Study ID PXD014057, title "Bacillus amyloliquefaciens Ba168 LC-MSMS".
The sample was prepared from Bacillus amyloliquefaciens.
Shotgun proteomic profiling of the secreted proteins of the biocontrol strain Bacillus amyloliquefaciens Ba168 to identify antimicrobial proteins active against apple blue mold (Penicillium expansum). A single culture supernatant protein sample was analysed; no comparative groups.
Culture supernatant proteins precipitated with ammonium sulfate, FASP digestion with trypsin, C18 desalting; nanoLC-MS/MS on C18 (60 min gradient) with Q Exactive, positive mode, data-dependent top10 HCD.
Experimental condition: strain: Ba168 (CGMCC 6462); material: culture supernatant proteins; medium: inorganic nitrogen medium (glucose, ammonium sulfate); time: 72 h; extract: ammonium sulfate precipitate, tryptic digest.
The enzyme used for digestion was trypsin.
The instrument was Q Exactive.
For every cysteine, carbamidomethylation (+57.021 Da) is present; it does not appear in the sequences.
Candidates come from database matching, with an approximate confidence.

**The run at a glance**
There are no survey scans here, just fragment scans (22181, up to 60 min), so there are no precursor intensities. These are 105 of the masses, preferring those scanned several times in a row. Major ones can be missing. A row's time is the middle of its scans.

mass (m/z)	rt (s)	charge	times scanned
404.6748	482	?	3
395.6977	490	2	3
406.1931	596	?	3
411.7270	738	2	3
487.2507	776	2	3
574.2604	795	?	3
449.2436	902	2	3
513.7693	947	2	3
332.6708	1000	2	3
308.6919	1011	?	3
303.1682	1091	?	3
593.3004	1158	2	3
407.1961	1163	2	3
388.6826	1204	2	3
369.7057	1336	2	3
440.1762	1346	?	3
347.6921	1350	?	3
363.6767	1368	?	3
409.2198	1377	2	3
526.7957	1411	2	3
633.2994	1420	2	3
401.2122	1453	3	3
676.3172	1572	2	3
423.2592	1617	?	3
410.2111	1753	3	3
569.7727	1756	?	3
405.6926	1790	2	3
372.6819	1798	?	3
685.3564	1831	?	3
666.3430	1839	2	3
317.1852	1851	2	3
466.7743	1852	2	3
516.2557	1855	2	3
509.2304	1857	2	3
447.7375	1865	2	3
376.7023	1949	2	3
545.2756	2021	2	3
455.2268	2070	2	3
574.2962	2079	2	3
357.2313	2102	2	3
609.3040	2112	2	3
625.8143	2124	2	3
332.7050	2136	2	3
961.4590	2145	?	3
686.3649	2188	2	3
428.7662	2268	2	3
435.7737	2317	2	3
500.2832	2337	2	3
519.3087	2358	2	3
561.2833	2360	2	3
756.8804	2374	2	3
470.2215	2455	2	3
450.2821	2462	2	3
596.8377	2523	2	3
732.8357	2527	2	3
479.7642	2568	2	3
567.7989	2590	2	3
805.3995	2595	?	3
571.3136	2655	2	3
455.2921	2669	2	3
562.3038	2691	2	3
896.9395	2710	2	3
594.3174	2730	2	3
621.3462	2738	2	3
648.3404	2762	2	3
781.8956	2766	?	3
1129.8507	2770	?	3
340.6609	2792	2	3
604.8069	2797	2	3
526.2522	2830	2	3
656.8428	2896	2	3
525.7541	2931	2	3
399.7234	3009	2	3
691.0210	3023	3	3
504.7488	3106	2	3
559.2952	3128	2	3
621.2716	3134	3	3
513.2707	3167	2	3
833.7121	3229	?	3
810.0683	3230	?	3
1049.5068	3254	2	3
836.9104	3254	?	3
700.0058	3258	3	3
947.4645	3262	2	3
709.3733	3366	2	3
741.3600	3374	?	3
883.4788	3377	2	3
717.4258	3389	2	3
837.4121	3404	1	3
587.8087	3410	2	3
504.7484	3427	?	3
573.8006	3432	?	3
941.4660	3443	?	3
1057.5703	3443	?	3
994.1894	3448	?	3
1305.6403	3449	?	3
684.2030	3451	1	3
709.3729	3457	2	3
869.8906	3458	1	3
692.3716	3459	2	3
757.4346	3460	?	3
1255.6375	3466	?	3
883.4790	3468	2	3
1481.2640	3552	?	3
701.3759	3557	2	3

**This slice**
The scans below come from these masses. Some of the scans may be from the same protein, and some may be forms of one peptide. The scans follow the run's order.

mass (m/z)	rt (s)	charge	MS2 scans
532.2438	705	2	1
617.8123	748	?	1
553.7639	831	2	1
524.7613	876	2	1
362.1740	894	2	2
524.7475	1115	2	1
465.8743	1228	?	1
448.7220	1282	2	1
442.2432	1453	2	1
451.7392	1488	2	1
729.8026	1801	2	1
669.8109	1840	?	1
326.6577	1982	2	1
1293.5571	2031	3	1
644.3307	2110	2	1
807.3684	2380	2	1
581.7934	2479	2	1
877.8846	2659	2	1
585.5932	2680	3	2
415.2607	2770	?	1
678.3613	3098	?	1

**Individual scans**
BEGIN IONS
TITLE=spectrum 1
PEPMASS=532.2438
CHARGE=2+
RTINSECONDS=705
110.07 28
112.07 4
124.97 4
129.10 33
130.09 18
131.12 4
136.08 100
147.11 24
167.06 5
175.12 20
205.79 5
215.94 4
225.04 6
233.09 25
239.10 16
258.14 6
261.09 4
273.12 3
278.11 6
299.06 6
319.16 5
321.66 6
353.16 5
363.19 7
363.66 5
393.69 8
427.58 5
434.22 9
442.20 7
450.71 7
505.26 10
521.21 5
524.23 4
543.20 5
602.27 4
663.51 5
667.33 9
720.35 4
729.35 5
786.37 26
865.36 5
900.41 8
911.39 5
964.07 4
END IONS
Interpreted peaks: 147.11 (y1 +K) | 363.19 (y3 +SE) | 434.22 (y4 +A) | 505.26 (y5 +A) | 321.66 (y6^2 +H) | 729.35 (y7 +S) | 786.37 (y8 +G) | 393.69 (y8^2) | 900.41 (y9 +N) | 450.71 (y9^2) | 278.11 (b2 +YN) | 129.10 (y1-H2O) | 130.09 (y1-NH3) | 258.14 (y2-H2O) | 442.20 (y9-NH3^2) | 261.09 (b2-NH3) | 353.16 (internal GSHA) | 110.07 (H immonium) | 136.08 (Y immonium)
Best hit: YNGSHAASEK [confident]
From: DUF523 domain-containing protein (BKP66_17105, A0AAP7TAD0)

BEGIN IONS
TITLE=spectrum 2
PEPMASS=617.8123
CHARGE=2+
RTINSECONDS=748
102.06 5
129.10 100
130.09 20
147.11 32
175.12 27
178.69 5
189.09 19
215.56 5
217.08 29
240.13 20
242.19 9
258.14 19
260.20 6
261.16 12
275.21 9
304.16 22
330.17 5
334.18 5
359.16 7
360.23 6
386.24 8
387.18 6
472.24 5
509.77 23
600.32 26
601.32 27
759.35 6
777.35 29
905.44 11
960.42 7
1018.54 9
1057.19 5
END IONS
Interpreted peaks: 147.11 (y1 +K) | 275.21 (y2 +K) | 777.35 (y6) | 905.44 (y7 +K) | 1018.54 (y8 +L) | 509.77 (y8^2) | 217.08 (b2 +SE) | 330.17 (b3 +L) | 960.42 (b8) | 129.10 (y1-H2O) | 130.09 (y1-NH3) | 386.24 (y3-H2O) | 759.35 (y6-H2O) | 189.09 (a2) | 387.18 (internal KEE) | 102.06 (E immonium)
Best hit: SELKEEDEKK [fairly confident]
From: YqkE family protein (PV946_01770, A0AAP3YBA0)

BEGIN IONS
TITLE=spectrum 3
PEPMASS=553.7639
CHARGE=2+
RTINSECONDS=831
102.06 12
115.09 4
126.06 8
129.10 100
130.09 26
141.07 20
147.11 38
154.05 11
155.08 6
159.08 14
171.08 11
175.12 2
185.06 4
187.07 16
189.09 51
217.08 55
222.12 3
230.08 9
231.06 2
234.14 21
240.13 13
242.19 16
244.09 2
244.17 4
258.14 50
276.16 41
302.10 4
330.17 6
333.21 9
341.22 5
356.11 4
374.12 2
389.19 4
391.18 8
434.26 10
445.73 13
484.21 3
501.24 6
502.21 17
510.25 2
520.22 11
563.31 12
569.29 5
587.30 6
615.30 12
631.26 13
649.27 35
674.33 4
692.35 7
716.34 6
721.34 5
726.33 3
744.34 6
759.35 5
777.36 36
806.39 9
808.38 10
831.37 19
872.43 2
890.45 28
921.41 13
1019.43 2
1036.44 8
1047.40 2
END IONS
Compared with scan 2, this peptide measures about 128.10 Da lighter. Recurring here: scan 2's b2, b3 and y1. Shifted by that mass, divided by the ion's charge: that scan's y6 to 649.27 (y5 here), y8 to 890.45 (y7 here), y8^2 to 445.73 (y7^2 here).
Interpreted peaks: 147.11 (y1 +K) | 276.16 (y2 +E) | 391.18 (y3 +D) | 520.22 (y4 +E) | 649.27 (y5 +E) | 777.36 (y6 +K) | 389.19 (y6^2) | 890.45 (y7 +L) | 445.73 (y7^2) | 510.25 (y8^2 +E) | 217.08 (b2 +SE) | 330.17 (b3 +L) | 587.30 (b5 +KE) | 716.34 (b6 +E) | 831.37 (b7 +D) | 129.10 (y1-H2O) | 130.09 (y1-NH3) | 258.14 (y2-H2O) | 502.21 (y4-H2O) | 631.26 (y5-H2O) | 759.35 (y6-H2O) | 872.43 (y7-H2O) | 501.24 (y8-H2O^2) | 569.29 (b5-H2O) | 189.09 (a2) | 242.19 (internal LK) | 356.11 (internal EED-H2O) | 374.12 (internal EED) | 102.06 (E immonium)
Best hit: SELKEEDEK [confident]
From: YqkE family protein (PV946_01770, A0AAP3YBA0)
Another precursor seems to contribute: ADDNEETVSK (2+), giving 187.07 (b2) | 234.14 (y2) | 302.10 (b3) | 333.21 (y3) | 434.26 (y4) | 563.31 (y5) | 692.35 (y6) | 806.39 (y7) | 921.41 (y8) | 1036.44 (y9)

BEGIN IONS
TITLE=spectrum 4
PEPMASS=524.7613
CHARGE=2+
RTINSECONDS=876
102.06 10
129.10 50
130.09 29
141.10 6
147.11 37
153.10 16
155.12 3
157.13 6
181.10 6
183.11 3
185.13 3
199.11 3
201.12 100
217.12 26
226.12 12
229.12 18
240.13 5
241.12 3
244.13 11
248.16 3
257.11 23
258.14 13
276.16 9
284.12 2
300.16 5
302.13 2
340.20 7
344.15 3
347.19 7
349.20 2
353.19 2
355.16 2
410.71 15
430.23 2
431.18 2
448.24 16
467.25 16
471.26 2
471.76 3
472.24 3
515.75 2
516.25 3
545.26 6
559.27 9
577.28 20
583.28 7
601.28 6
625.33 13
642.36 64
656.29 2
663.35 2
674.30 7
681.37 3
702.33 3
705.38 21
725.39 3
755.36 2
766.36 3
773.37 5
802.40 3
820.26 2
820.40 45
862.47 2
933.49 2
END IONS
Interpreted peaks: 147.11 (y1 +K) | 276.16 (y2 +E) | 347.19 (y3 +A) | 448.24 (y4 +T) | 577.28 (y5 +E) | 705.38 (y6 +K) | 353.19 (y6^2) | 820.40 (y7 +D) | 410.71 (y7^2) | 933.49 (y8 +L) | 467.25 (y8^2) | 229.12 (b2 +DL) | 344.15 (b3 +D) | 472.24 (b4 +K) | 601.28 (b5 +E) | 702.33 (b6 +T) | 773.37 (b7 +A) | 129.10 (y1-H2O) | 130.09 (y1-NH3) | 258.14 (y2-H2O) | 430.23 (y4-H2O) | 559.27 (y5-H2O) | 802.40 (y7-H2O) | 583.28 (b5-H2O) | 755.36 (b7-H2O) | 201.12 (a2) | 515.75 (parent-H2O^2) | 516.25 (parent-NH3^2) | 244.13 (internal DK) | 284.12 (internal ETA-H2O) | 302.13 (internal ETA) | 431.18 (internal ETAE) | 102.06 (E immonium)
Best hit: DLDKETAEK [confident]
From: Organic hydroperoxide resistance protein OhrA (BKP66_02870, A0AAP7NAK6)

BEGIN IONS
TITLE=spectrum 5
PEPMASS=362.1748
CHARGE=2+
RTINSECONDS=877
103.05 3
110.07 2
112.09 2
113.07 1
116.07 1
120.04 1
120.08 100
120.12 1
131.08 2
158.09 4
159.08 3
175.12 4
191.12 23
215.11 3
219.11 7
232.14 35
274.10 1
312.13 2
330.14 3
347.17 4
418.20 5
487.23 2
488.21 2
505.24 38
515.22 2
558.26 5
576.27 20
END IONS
Interpreted peaks: 175.12 (y1 +R) | 232.14 (y2 +G) | 347.17 (y3 +D) | 418.20 (y4 +A) | 505.24 (y5 +S) | 576.27 (y6 +A) | 219.11 (b2 +FA) | 158.09 (y1-NH3) | 215.11 (y2-NH3) | 330.14 (y3-NH3) | 487.23 (y5-H2O) | 488.21 (y5-NH3) | 558.26 (y6-H2O) | 191.12 (a2) | 131.08 (internal AS-CO) | 159.08 (internal AS) | 274.10 (internal SAD) | 112.09 (R-NH3 immonium) | 120.08 (F immonium)
Best hit: FASADGR [confident]
From: Large ribosomal subunit protein bL31 (rpmE, A0A9Q5JQN9)

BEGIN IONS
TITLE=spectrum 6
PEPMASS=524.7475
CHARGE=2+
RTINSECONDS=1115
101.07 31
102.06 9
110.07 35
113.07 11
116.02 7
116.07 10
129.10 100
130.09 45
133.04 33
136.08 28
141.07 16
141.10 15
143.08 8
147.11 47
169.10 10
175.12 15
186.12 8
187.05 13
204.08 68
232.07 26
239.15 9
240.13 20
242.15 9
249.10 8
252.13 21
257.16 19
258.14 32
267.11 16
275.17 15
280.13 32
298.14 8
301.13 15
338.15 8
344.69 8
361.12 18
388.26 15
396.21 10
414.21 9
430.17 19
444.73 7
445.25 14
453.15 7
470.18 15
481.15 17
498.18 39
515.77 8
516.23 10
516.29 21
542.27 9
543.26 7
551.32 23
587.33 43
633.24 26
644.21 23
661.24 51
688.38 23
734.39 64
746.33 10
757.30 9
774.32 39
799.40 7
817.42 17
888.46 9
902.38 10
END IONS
Interpreted peaks: 147.11 (y1 +K) | 275.17 (y2 +Q) | 388.26 (y3 +L) | 551.32 (y4 +Y) | 688.38 (y5 +H) | 344.69 (y5^2) | 817.42 (y6 +E) | 888.46 (y7 +A) | 444.73 (y7^2) | 232.07 (b2 +CA) | 361.12 (b3 +E) | 498.18 (b4 +H) | 661.24 (b5 +Y) | 774.32 (b6 +L) | 902.38 (b7 +Q) | 129.10 (y1-H2O) | 130.09 (y1-NH3) | 257.16 (y2-H2O) | 258.14 (y2-NH3) | 799.40 (y6-H2O) | 133.04 (a1) | 204.08 (a2) | 470.18 (a4) | 633.24 (a5) | 746.33 (a6) | 516.23 (parent-NH3^2) | 242.15 (internal LQ) | 249.10 (internal EH-H2O) | 267.11 (internal EH) | 301.13 (internal HY) | 338.15 (internal AEH) | 414.21 (internal HYL) | 430.17 (internal EHY) | 542.27 (internal HYLQ) | 543.26 (internal EHYL) | 101.07 (Q immonium) | 102.06 (E immonium) | 110.07 (H immonium) | 136.08 (Y immonium)
Best hit: CAEHYLQK [confident]
From: Aspartokinase (yclM, A3KLD2)

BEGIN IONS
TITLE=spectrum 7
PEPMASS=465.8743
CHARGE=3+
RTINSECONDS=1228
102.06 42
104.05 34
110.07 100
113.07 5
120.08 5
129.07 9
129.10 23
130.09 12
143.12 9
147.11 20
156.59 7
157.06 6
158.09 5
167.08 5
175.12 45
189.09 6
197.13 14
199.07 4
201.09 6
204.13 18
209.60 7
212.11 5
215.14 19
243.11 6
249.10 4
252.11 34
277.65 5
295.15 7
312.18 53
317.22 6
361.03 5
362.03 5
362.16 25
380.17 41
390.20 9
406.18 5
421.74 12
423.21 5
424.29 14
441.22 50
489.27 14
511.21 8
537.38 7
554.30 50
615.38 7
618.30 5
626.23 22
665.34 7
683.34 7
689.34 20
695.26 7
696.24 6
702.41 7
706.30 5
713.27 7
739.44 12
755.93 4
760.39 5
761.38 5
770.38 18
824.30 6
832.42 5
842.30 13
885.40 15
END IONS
Interpreted peaks: 175.12 (y1 +R) | 312.18 (y2 +H) | 156.59 (y2^2) | 441.22 (y3 +E) | 554.30 (y4 +L) | 277.65 (y4^2) | 683.34 (y5 +E) | 770.38 (y6 +S) | 885.40 (y7 +D) | 252.11 (b2 +HN) | 380.17 (b3 +Q) | 511.21 (b4 +M) | 626.23 (b5 +D) | 713.27 (b6 +S) | 842.30 (b7 +E) | 158.09 (y1-NH3) | 295.15 (y2-NH3) | 423.21 (y3-H2O) | 212.11 (y3-H2O^2) | 665.34 (y5-H2O) | 362.16 (b3-H2O) | 695.26 (b6-H2O) | 696.24 (b6-NH3) | 824.30 (b7-H2O) | 243.11 (internal NQ) | 102.06 (E immonium) | 104.05 (M immonium) | 110.07 (H immonium)
Best hit: HNQMDSELEHR [confident]
From: Aspartokinase (yclM, A3KLD2)

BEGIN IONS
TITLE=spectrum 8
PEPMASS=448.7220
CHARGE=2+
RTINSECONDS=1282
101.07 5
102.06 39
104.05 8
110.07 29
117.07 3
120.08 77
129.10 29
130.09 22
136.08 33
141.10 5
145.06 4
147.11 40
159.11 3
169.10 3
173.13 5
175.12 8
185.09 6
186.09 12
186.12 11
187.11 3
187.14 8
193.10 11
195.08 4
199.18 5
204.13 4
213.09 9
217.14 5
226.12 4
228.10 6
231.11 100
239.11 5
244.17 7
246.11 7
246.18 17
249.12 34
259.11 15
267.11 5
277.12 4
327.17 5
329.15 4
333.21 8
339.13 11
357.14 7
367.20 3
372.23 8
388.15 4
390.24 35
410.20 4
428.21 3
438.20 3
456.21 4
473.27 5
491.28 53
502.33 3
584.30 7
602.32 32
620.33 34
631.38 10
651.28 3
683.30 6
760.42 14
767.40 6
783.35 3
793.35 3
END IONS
Interpreted peaks: 147.11 (y1 +K) | 246.18 (y2 +V) | 333.21 (y3 +S) | 390.24 (y4 +G) | 491.28 (y5 +T) | 620.33 (y6 +E) | 767.40 (y7 +F) | 277.12 (b2 +EF) | 129.10 (y1-H2O) | 130.09 (y1-NH3) | 372.23 (y4-H2O) | 187.11 (y4-NH3^2) | 473.27 (y5-H2O) | 602.32 (y6-H2O) | 259.11 (b2-H2O) | 388.15 (b3-H2O) | 102.06 (a1) | 249.12 (a2) | 117.07 (internal GS-CO) | 145.06 (internal GS) | 228.10 (internal TGS-H2O) | 246.11 (internal TGS) | 120.08 (F immonium)
Best hit: EFETGSVK [confident]
From: Large ribosomal subunit protein bL31 (rpmE, A0A9Q5JQN9)

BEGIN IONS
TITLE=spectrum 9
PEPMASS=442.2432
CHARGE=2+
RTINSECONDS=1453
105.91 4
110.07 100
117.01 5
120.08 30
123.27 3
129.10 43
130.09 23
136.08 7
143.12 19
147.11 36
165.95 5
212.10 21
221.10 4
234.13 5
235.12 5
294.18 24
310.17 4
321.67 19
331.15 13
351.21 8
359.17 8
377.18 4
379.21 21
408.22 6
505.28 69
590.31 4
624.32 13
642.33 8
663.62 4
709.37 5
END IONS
Interpreted peaks: 147.11 (y1 +K) | 294.18 (y2 +F) | 408.22 (y3 +N) | 505.28 (y4 +P) | 642.33 (y5 +H) | 321.67 (y5^2) | 379.21 (b4) | 590.31 (b6 +PN) | 129.10 (y1-H2O) | 130.09 (y1-NH3) | 351.21 (a4) | 212.10 (internal PN) | 235.12 (internal HP) | 359.17 (internal PNF) | 110.07 (H immonium) | 120.08 (F immonium)
Best hit: AGIHPNFK [confident]
From: Large ribosomal subunit protein bL31 (rpmE, A0A9Q5JQN9)

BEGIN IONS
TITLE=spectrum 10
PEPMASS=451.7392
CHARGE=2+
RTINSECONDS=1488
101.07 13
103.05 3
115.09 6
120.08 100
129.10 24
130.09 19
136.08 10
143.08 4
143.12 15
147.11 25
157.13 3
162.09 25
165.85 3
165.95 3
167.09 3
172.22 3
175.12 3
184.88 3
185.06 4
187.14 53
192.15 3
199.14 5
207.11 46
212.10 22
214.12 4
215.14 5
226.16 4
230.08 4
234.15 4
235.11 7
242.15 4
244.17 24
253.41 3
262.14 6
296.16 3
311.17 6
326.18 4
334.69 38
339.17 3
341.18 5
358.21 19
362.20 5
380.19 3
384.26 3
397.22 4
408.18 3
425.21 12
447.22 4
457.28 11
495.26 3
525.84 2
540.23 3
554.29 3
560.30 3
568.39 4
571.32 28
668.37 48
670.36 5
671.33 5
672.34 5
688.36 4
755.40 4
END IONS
Interpreted peaks: 147.11 (y1 +K) | 244.17 (y2 +P) | 358.21 (y3 +N) | 457.28 (y4 +V) | 571.32 (y5 +N) | 668.37 (y6 +P) | 334.69 (y6^2) | 755.40 (y7 +S) | 235.11 (b2 +FS) | 129.10 (y1-H2O) | 130.09 (y1-NH3) | 226.16 (y2-H2O) | 341.18 (y3-NH3) | 554.29 (y5-NH3) | 326.18 (y6-NH3^2) | 207.11 (a2) | 212.10 (internal PN) | 214.12 (internal NV) | 311.17 (internal PNV) | 425.21 (internal PNVN) | 120.08 (F immonium)
Best hit: FSPNVNPK [confident]
From: Glutathione peroxidase (BKP66_14520, A0AAP7N793)

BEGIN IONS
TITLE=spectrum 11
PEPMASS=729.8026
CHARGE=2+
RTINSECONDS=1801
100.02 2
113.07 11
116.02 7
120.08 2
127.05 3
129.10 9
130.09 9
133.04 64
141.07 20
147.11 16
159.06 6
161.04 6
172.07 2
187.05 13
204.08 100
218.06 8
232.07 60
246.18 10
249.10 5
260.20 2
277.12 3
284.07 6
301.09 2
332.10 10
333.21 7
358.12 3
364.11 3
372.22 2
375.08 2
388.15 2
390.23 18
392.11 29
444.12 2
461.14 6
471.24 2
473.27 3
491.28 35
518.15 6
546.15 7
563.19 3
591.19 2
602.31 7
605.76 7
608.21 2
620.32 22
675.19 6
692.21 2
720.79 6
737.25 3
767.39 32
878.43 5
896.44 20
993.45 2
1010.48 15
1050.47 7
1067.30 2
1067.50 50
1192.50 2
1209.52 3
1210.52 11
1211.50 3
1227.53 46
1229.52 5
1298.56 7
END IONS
Compared with scan 8, the neutral mass is about 562.16 Da heavier. The peaks in common include scan 8's y1, y2, y3, y4, y5, y6 and y7.
Interpreted peaks: 147.11 (y1 +K) | 246.18 (y2 +V) | 333.21 (y3 +S) | 390.23 (y4 +G) | 491.28 (y5 +T) | 620.32 (y6 +E) | 767.39 (y7 +F) | 896.44 (y8 +E) | 1010.48 (y9 +N) | 1067.50 (y10 +G) | 1227.53 (y11 +C) | 1298.56 (y12 +A) | 232.07 (b2 +CA) | 392.11 (b3 +C) | 692.21 (b6 +GNE) | 129.10 (y1-H2O) | 130.09 (y1-NH3) | 372.22 (y4-H2O) | 473.27 (y5-H2O) | 602.31 (y6-H2O) | 878.43 (y8-H2O) | 993.45 (y9-NH3) | 1050.47 (y10-NH3) | 1209.52 (y11-H2O) | 605.76 (y11-NH3^2) | 546.15 (b5-NH3) | 675.19 (b6-NH3) | 133.04 (a1) | 204.08 (a2) | 364.11 (a3) | 720.79 (parent-H2O^2) | 172.07 (internal GN) | 218.06 (internal CG) | 277.12 (internal EF) | 332.10 (internal CGN) | 461.14 (internal CGNE) | 120.08 (F immonium)
Best hit: CACGNEFETGSVK [confident]
From: Large ribosomal subunit protein bL31 (rpmE, A0A9Q5JQN9)

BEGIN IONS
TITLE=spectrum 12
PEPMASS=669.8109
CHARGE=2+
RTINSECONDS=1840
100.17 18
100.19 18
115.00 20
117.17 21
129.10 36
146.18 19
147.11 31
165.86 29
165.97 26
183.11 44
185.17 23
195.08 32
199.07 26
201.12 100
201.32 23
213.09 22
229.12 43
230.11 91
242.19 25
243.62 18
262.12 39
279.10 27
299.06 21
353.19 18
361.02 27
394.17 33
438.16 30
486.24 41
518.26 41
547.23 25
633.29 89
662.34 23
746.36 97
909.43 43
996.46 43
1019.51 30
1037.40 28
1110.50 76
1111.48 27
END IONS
Interpreted peaks: 147.11 (y1 +K) | 518.26 (y4 +DQQ) | 633.29 (y5 +D) | 746.36 (y6 +L) | 909.43 (y7 +Y) | 996.46 (y8 +S) | 1110.50 (y9 +N) | 229.12 (b2 +EV) | 129.10 (y1-H2O) | 547.23 (y9-NH3^2) | 201.12 (a2)
Best hit: EVNSYLDDQQK [confident]
From: Endolytic transglycosylase MltG (PV946_02525, A0AAP3YBJ2)

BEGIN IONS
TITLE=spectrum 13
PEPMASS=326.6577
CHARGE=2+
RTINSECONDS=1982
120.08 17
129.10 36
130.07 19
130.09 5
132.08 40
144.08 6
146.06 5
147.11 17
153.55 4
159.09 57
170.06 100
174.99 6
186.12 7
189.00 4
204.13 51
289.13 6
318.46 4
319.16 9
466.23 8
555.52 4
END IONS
Interpreted peaks: none made
Best hit: unknown

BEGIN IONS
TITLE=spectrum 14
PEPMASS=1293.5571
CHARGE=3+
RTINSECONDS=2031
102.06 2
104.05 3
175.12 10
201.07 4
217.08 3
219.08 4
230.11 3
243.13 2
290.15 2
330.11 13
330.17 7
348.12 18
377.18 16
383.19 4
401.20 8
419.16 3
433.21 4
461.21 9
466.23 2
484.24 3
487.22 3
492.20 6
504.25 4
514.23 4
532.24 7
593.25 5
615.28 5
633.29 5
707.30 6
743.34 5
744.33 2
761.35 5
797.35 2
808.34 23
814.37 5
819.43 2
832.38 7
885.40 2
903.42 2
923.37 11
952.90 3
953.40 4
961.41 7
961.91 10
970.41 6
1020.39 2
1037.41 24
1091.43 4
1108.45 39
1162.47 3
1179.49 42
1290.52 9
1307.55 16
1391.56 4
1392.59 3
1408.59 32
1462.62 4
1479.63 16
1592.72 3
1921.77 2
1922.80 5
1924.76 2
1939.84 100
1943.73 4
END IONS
Interpreted peaks: none made
Best hit: no reliable match

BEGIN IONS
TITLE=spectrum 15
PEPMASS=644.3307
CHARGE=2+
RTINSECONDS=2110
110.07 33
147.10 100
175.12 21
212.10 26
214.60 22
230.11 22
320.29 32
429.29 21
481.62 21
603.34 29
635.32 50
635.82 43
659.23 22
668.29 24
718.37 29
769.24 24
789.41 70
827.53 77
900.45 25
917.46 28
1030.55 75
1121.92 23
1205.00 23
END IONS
Interpreted peaks: 175.12 (y1 +R) | 603.34 (y5) | 718.37 (y6 +D) | 789.41 (y7 +A) | 917.46 (y8 +Q) | 1030.55 (y9 +L) | 900.45 (y8-NH3) | 230.11 (a2) | 635.32 (parent-H2O^2) | 635.82 (parent-NH3^2)
Best hit: QELQADEVTVR [confident]
From: Aspartokinase (yclM, A3KLD2)

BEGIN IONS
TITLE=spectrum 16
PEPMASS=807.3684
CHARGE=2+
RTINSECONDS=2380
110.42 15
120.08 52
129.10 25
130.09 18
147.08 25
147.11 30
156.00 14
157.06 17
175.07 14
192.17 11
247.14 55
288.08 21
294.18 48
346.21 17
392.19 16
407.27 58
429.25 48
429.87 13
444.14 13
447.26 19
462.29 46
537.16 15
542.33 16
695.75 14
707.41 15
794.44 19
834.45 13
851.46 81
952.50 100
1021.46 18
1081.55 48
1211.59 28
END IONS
Interpreted peaks: none made
Best hit: none found

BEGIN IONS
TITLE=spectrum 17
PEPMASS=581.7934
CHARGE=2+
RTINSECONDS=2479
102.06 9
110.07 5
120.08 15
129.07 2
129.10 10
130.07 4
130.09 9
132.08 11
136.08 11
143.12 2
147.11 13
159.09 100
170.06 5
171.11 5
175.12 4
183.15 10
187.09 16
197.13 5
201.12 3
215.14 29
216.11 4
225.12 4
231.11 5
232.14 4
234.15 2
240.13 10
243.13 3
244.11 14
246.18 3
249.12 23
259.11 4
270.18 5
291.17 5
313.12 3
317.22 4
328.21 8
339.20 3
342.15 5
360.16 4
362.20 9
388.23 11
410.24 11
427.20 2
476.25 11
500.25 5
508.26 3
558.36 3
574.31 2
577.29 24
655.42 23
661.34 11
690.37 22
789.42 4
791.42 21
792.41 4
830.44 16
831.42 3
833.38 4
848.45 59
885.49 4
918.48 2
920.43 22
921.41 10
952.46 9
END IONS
Interpreted peaks: 147.11 (y1 +K) | 234.15 (y2 +S) | 291.17 (y3 +G) | 362.20 (y4 +A) | 476.25 (y5 +N) | 577.29 (y6 +T) | 690.37 (y7 +L) | 791.42 (y8 +T) | 848.45 (y9 +G) | 129.07 (b2 +AG) | 129.10 (y1-H2O) | 130.09 (y1-NH3) | 830.44 (y9-H2O) | 831.42 (y9-NH3) | 197.13 (internal TL-H2O) | 215.14 (internal TL) | 216.11 (internal GW-CO) | 244.11 (internal GW) | 159.09 (W immonium)
Best hit: AGWGTLTNAGSK [confident]
From: YslB family protein (PV946_03760, A0AAP3YC63)

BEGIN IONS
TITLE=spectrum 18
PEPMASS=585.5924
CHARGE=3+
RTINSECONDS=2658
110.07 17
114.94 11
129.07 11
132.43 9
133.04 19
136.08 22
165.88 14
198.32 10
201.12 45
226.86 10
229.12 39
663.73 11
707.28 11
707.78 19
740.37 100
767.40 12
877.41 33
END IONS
Interpreted peaks: 740.37 (y6) | 707.28 (y11^2) | 229.12 (b2 +VE) | 201.12 (a2) | 110.07 (H immonium) | 133.04 (C(cam) immonium) | 136.08 (Y immonium)
Best hit: VEICSECHPFYTGR [tentative]
From: Large ribosomal subunit protein bL31 (rpmE, A0A9Q5JQN9), if the peptide is right

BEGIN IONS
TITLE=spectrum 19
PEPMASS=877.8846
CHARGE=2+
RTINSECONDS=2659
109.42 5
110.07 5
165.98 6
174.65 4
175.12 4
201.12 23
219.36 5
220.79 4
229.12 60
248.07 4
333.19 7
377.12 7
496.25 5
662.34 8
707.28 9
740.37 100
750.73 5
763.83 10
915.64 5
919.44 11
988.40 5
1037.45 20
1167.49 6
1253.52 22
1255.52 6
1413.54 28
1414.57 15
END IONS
Interpreted peaks: 175.12 (y1 +R) | 333.19 (y3 +TG) | 496.25 (y4 +Y) | 740.37 (y6 +PF) | 1037.45 (y8 +CH) | 1253.52 (y10 +SE) | 1413.54 (y11 +C) | 707.28 (y11^2) | 763.83 (y12^2 +I) | 229.12 (b2 +VE) | 201.12 (a2) | 110.07 (H immonium)
Best hit: VEICSECHPFYTGR [confident]
From: Large ribosomal subunit protein bL31 (rpmE, A0A9Q5JQN9)

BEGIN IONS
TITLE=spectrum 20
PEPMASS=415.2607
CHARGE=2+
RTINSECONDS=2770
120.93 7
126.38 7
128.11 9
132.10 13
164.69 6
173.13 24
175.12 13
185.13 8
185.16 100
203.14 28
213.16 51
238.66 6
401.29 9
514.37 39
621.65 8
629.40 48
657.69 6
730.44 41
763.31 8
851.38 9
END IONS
Interpreted peaks: 175.12 (y1 +R) | 401.29 (y3 +LI) | 514.37 (y4 +L) | 629.40 (y5 +D) | 730.44 (y6 +T) | 173.13 (a2)
Best hit: VTDLLIR [confident]
From: Aspartokinase (yclM, A3KLD2)

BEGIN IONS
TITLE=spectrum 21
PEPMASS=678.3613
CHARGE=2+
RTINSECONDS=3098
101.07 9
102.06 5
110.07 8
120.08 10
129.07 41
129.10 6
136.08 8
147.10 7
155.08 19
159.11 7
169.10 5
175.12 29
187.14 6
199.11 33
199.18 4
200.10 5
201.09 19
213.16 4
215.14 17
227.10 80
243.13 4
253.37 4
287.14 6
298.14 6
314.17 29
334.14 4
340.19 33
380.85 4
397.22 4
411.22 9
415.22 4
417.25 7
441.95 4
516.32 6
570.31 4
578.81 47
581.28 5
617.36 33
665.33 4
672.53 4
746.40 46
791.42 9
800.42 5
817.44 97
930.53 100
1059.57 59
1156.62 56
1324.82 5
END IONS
Interpreted peaks: 175.12 (y1 +R) | 417.25 (y3 +IE) | 516.32 (y4 +V) | 617.36 (y5 +T) | 746.40 (y6 +E) | 817.44 (y7 +A) | 930.53 (y8 +L) | 1059.57 (y9 +E) | 1156.62 (y10 +P) | 578.81 (y10^2) | 129.07 (b2 +GA) | 200.10 (b3 +A) | 287.14 (y2-NH3) | 570.31 (y10-NH3^2) | 101.07 (a2) | 169.10 (internal AP) | 199.11 (internal PE-CO) | 201.09 (internal AE) | 213.16 (internal VI) | 215.14 (internal EL-CO) | 227.10 (internal PE) | 243.13 (internal EL) | 298.14 (internal APE) | 314.17 (internal ELA) | 340.19 (internal PEL) | 411.22 (internal APEL) | 102.06 (E immonium)
Best hit: GAAPELAETVIER [confident]
From: a variant or close relative of Aspartokinase (yclM, A3KLD2)

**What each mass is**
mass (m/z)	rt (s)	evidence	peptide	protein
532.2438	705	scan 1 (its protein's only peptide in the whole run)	YNGSHAASEK	DUF523 domain-containing protein (A0AAP7TAD0) (rests on one peptide)
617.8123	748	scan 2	SELKEEDEKK	YqkE family protein (A0AAP3YBA0)
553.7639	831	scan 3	SELKEEDEK	YqkE family protein (A0AAP3YBA0)
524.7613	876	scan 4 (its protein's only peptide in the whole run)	DLDKETAEK	Organic hydroperoxide resistance protein OhrA (A0AAP7NAK6) (rests on one peptide)
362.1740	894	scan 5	FASADGR	rpmE
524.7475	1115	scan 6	CAEHYLQK	yclM
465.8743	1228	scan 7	HNQMDSELEHR	yclM
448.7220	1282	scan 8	EFETGSVK	rpmE
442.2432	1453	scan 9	AGIHPNFK	rpmE
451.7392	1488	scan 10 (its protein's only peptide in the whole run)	FSPNVNPK	Glutathione peroxidase (A0AAP7N793) (rests on one peptide)
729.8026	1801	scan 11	CACGNEFETGSVK	rpmE
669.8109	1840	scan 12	EVNSYLDDQQK	Endolytic transglycosylase MltG (A0AAP3YBJ2)
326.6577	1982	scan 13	no label	-
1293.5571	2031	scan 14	no label	-
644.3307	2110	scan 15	QELQADEVTVR	yclM
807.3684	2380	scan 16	no label	-
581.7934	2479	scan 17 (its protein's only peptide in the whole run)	AGWGTLTNAGSK	YslB family protein (A0AAP3YC63) (rests on one peptide)
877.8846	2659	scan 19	VEICSECHPFYTGR	rpmE
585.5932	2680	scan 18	VEICSECHPFYTGR (uncertain)	rpmE, if the peptide is right
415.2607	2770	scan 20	VTDLLIR	yclM
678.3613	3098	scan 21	GAAPELAETVIER	a variant or close relative of yclM

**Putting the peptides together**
- Scans 2 and 3: 2 peptides of YqkE family protein (PV946_01770, A0AAP3YBA0). These scans cover residues 29-38 of its 74 residues.
- Scans 5, 8, 9, 11 and 19: 5 peptides of Large ribosomal subunit protein bL31 (rpmE, A0A9Q5JQN9). These scans cover residues 3-10, 16-28, 33-46 and 49-55 of its 66 residues. Scan 18 may belong here too.
- Scans 6, 7, 15, 20 and 21: 5 peptides of Aspartokinase (yclM, A3KLD2) or of its close relatives.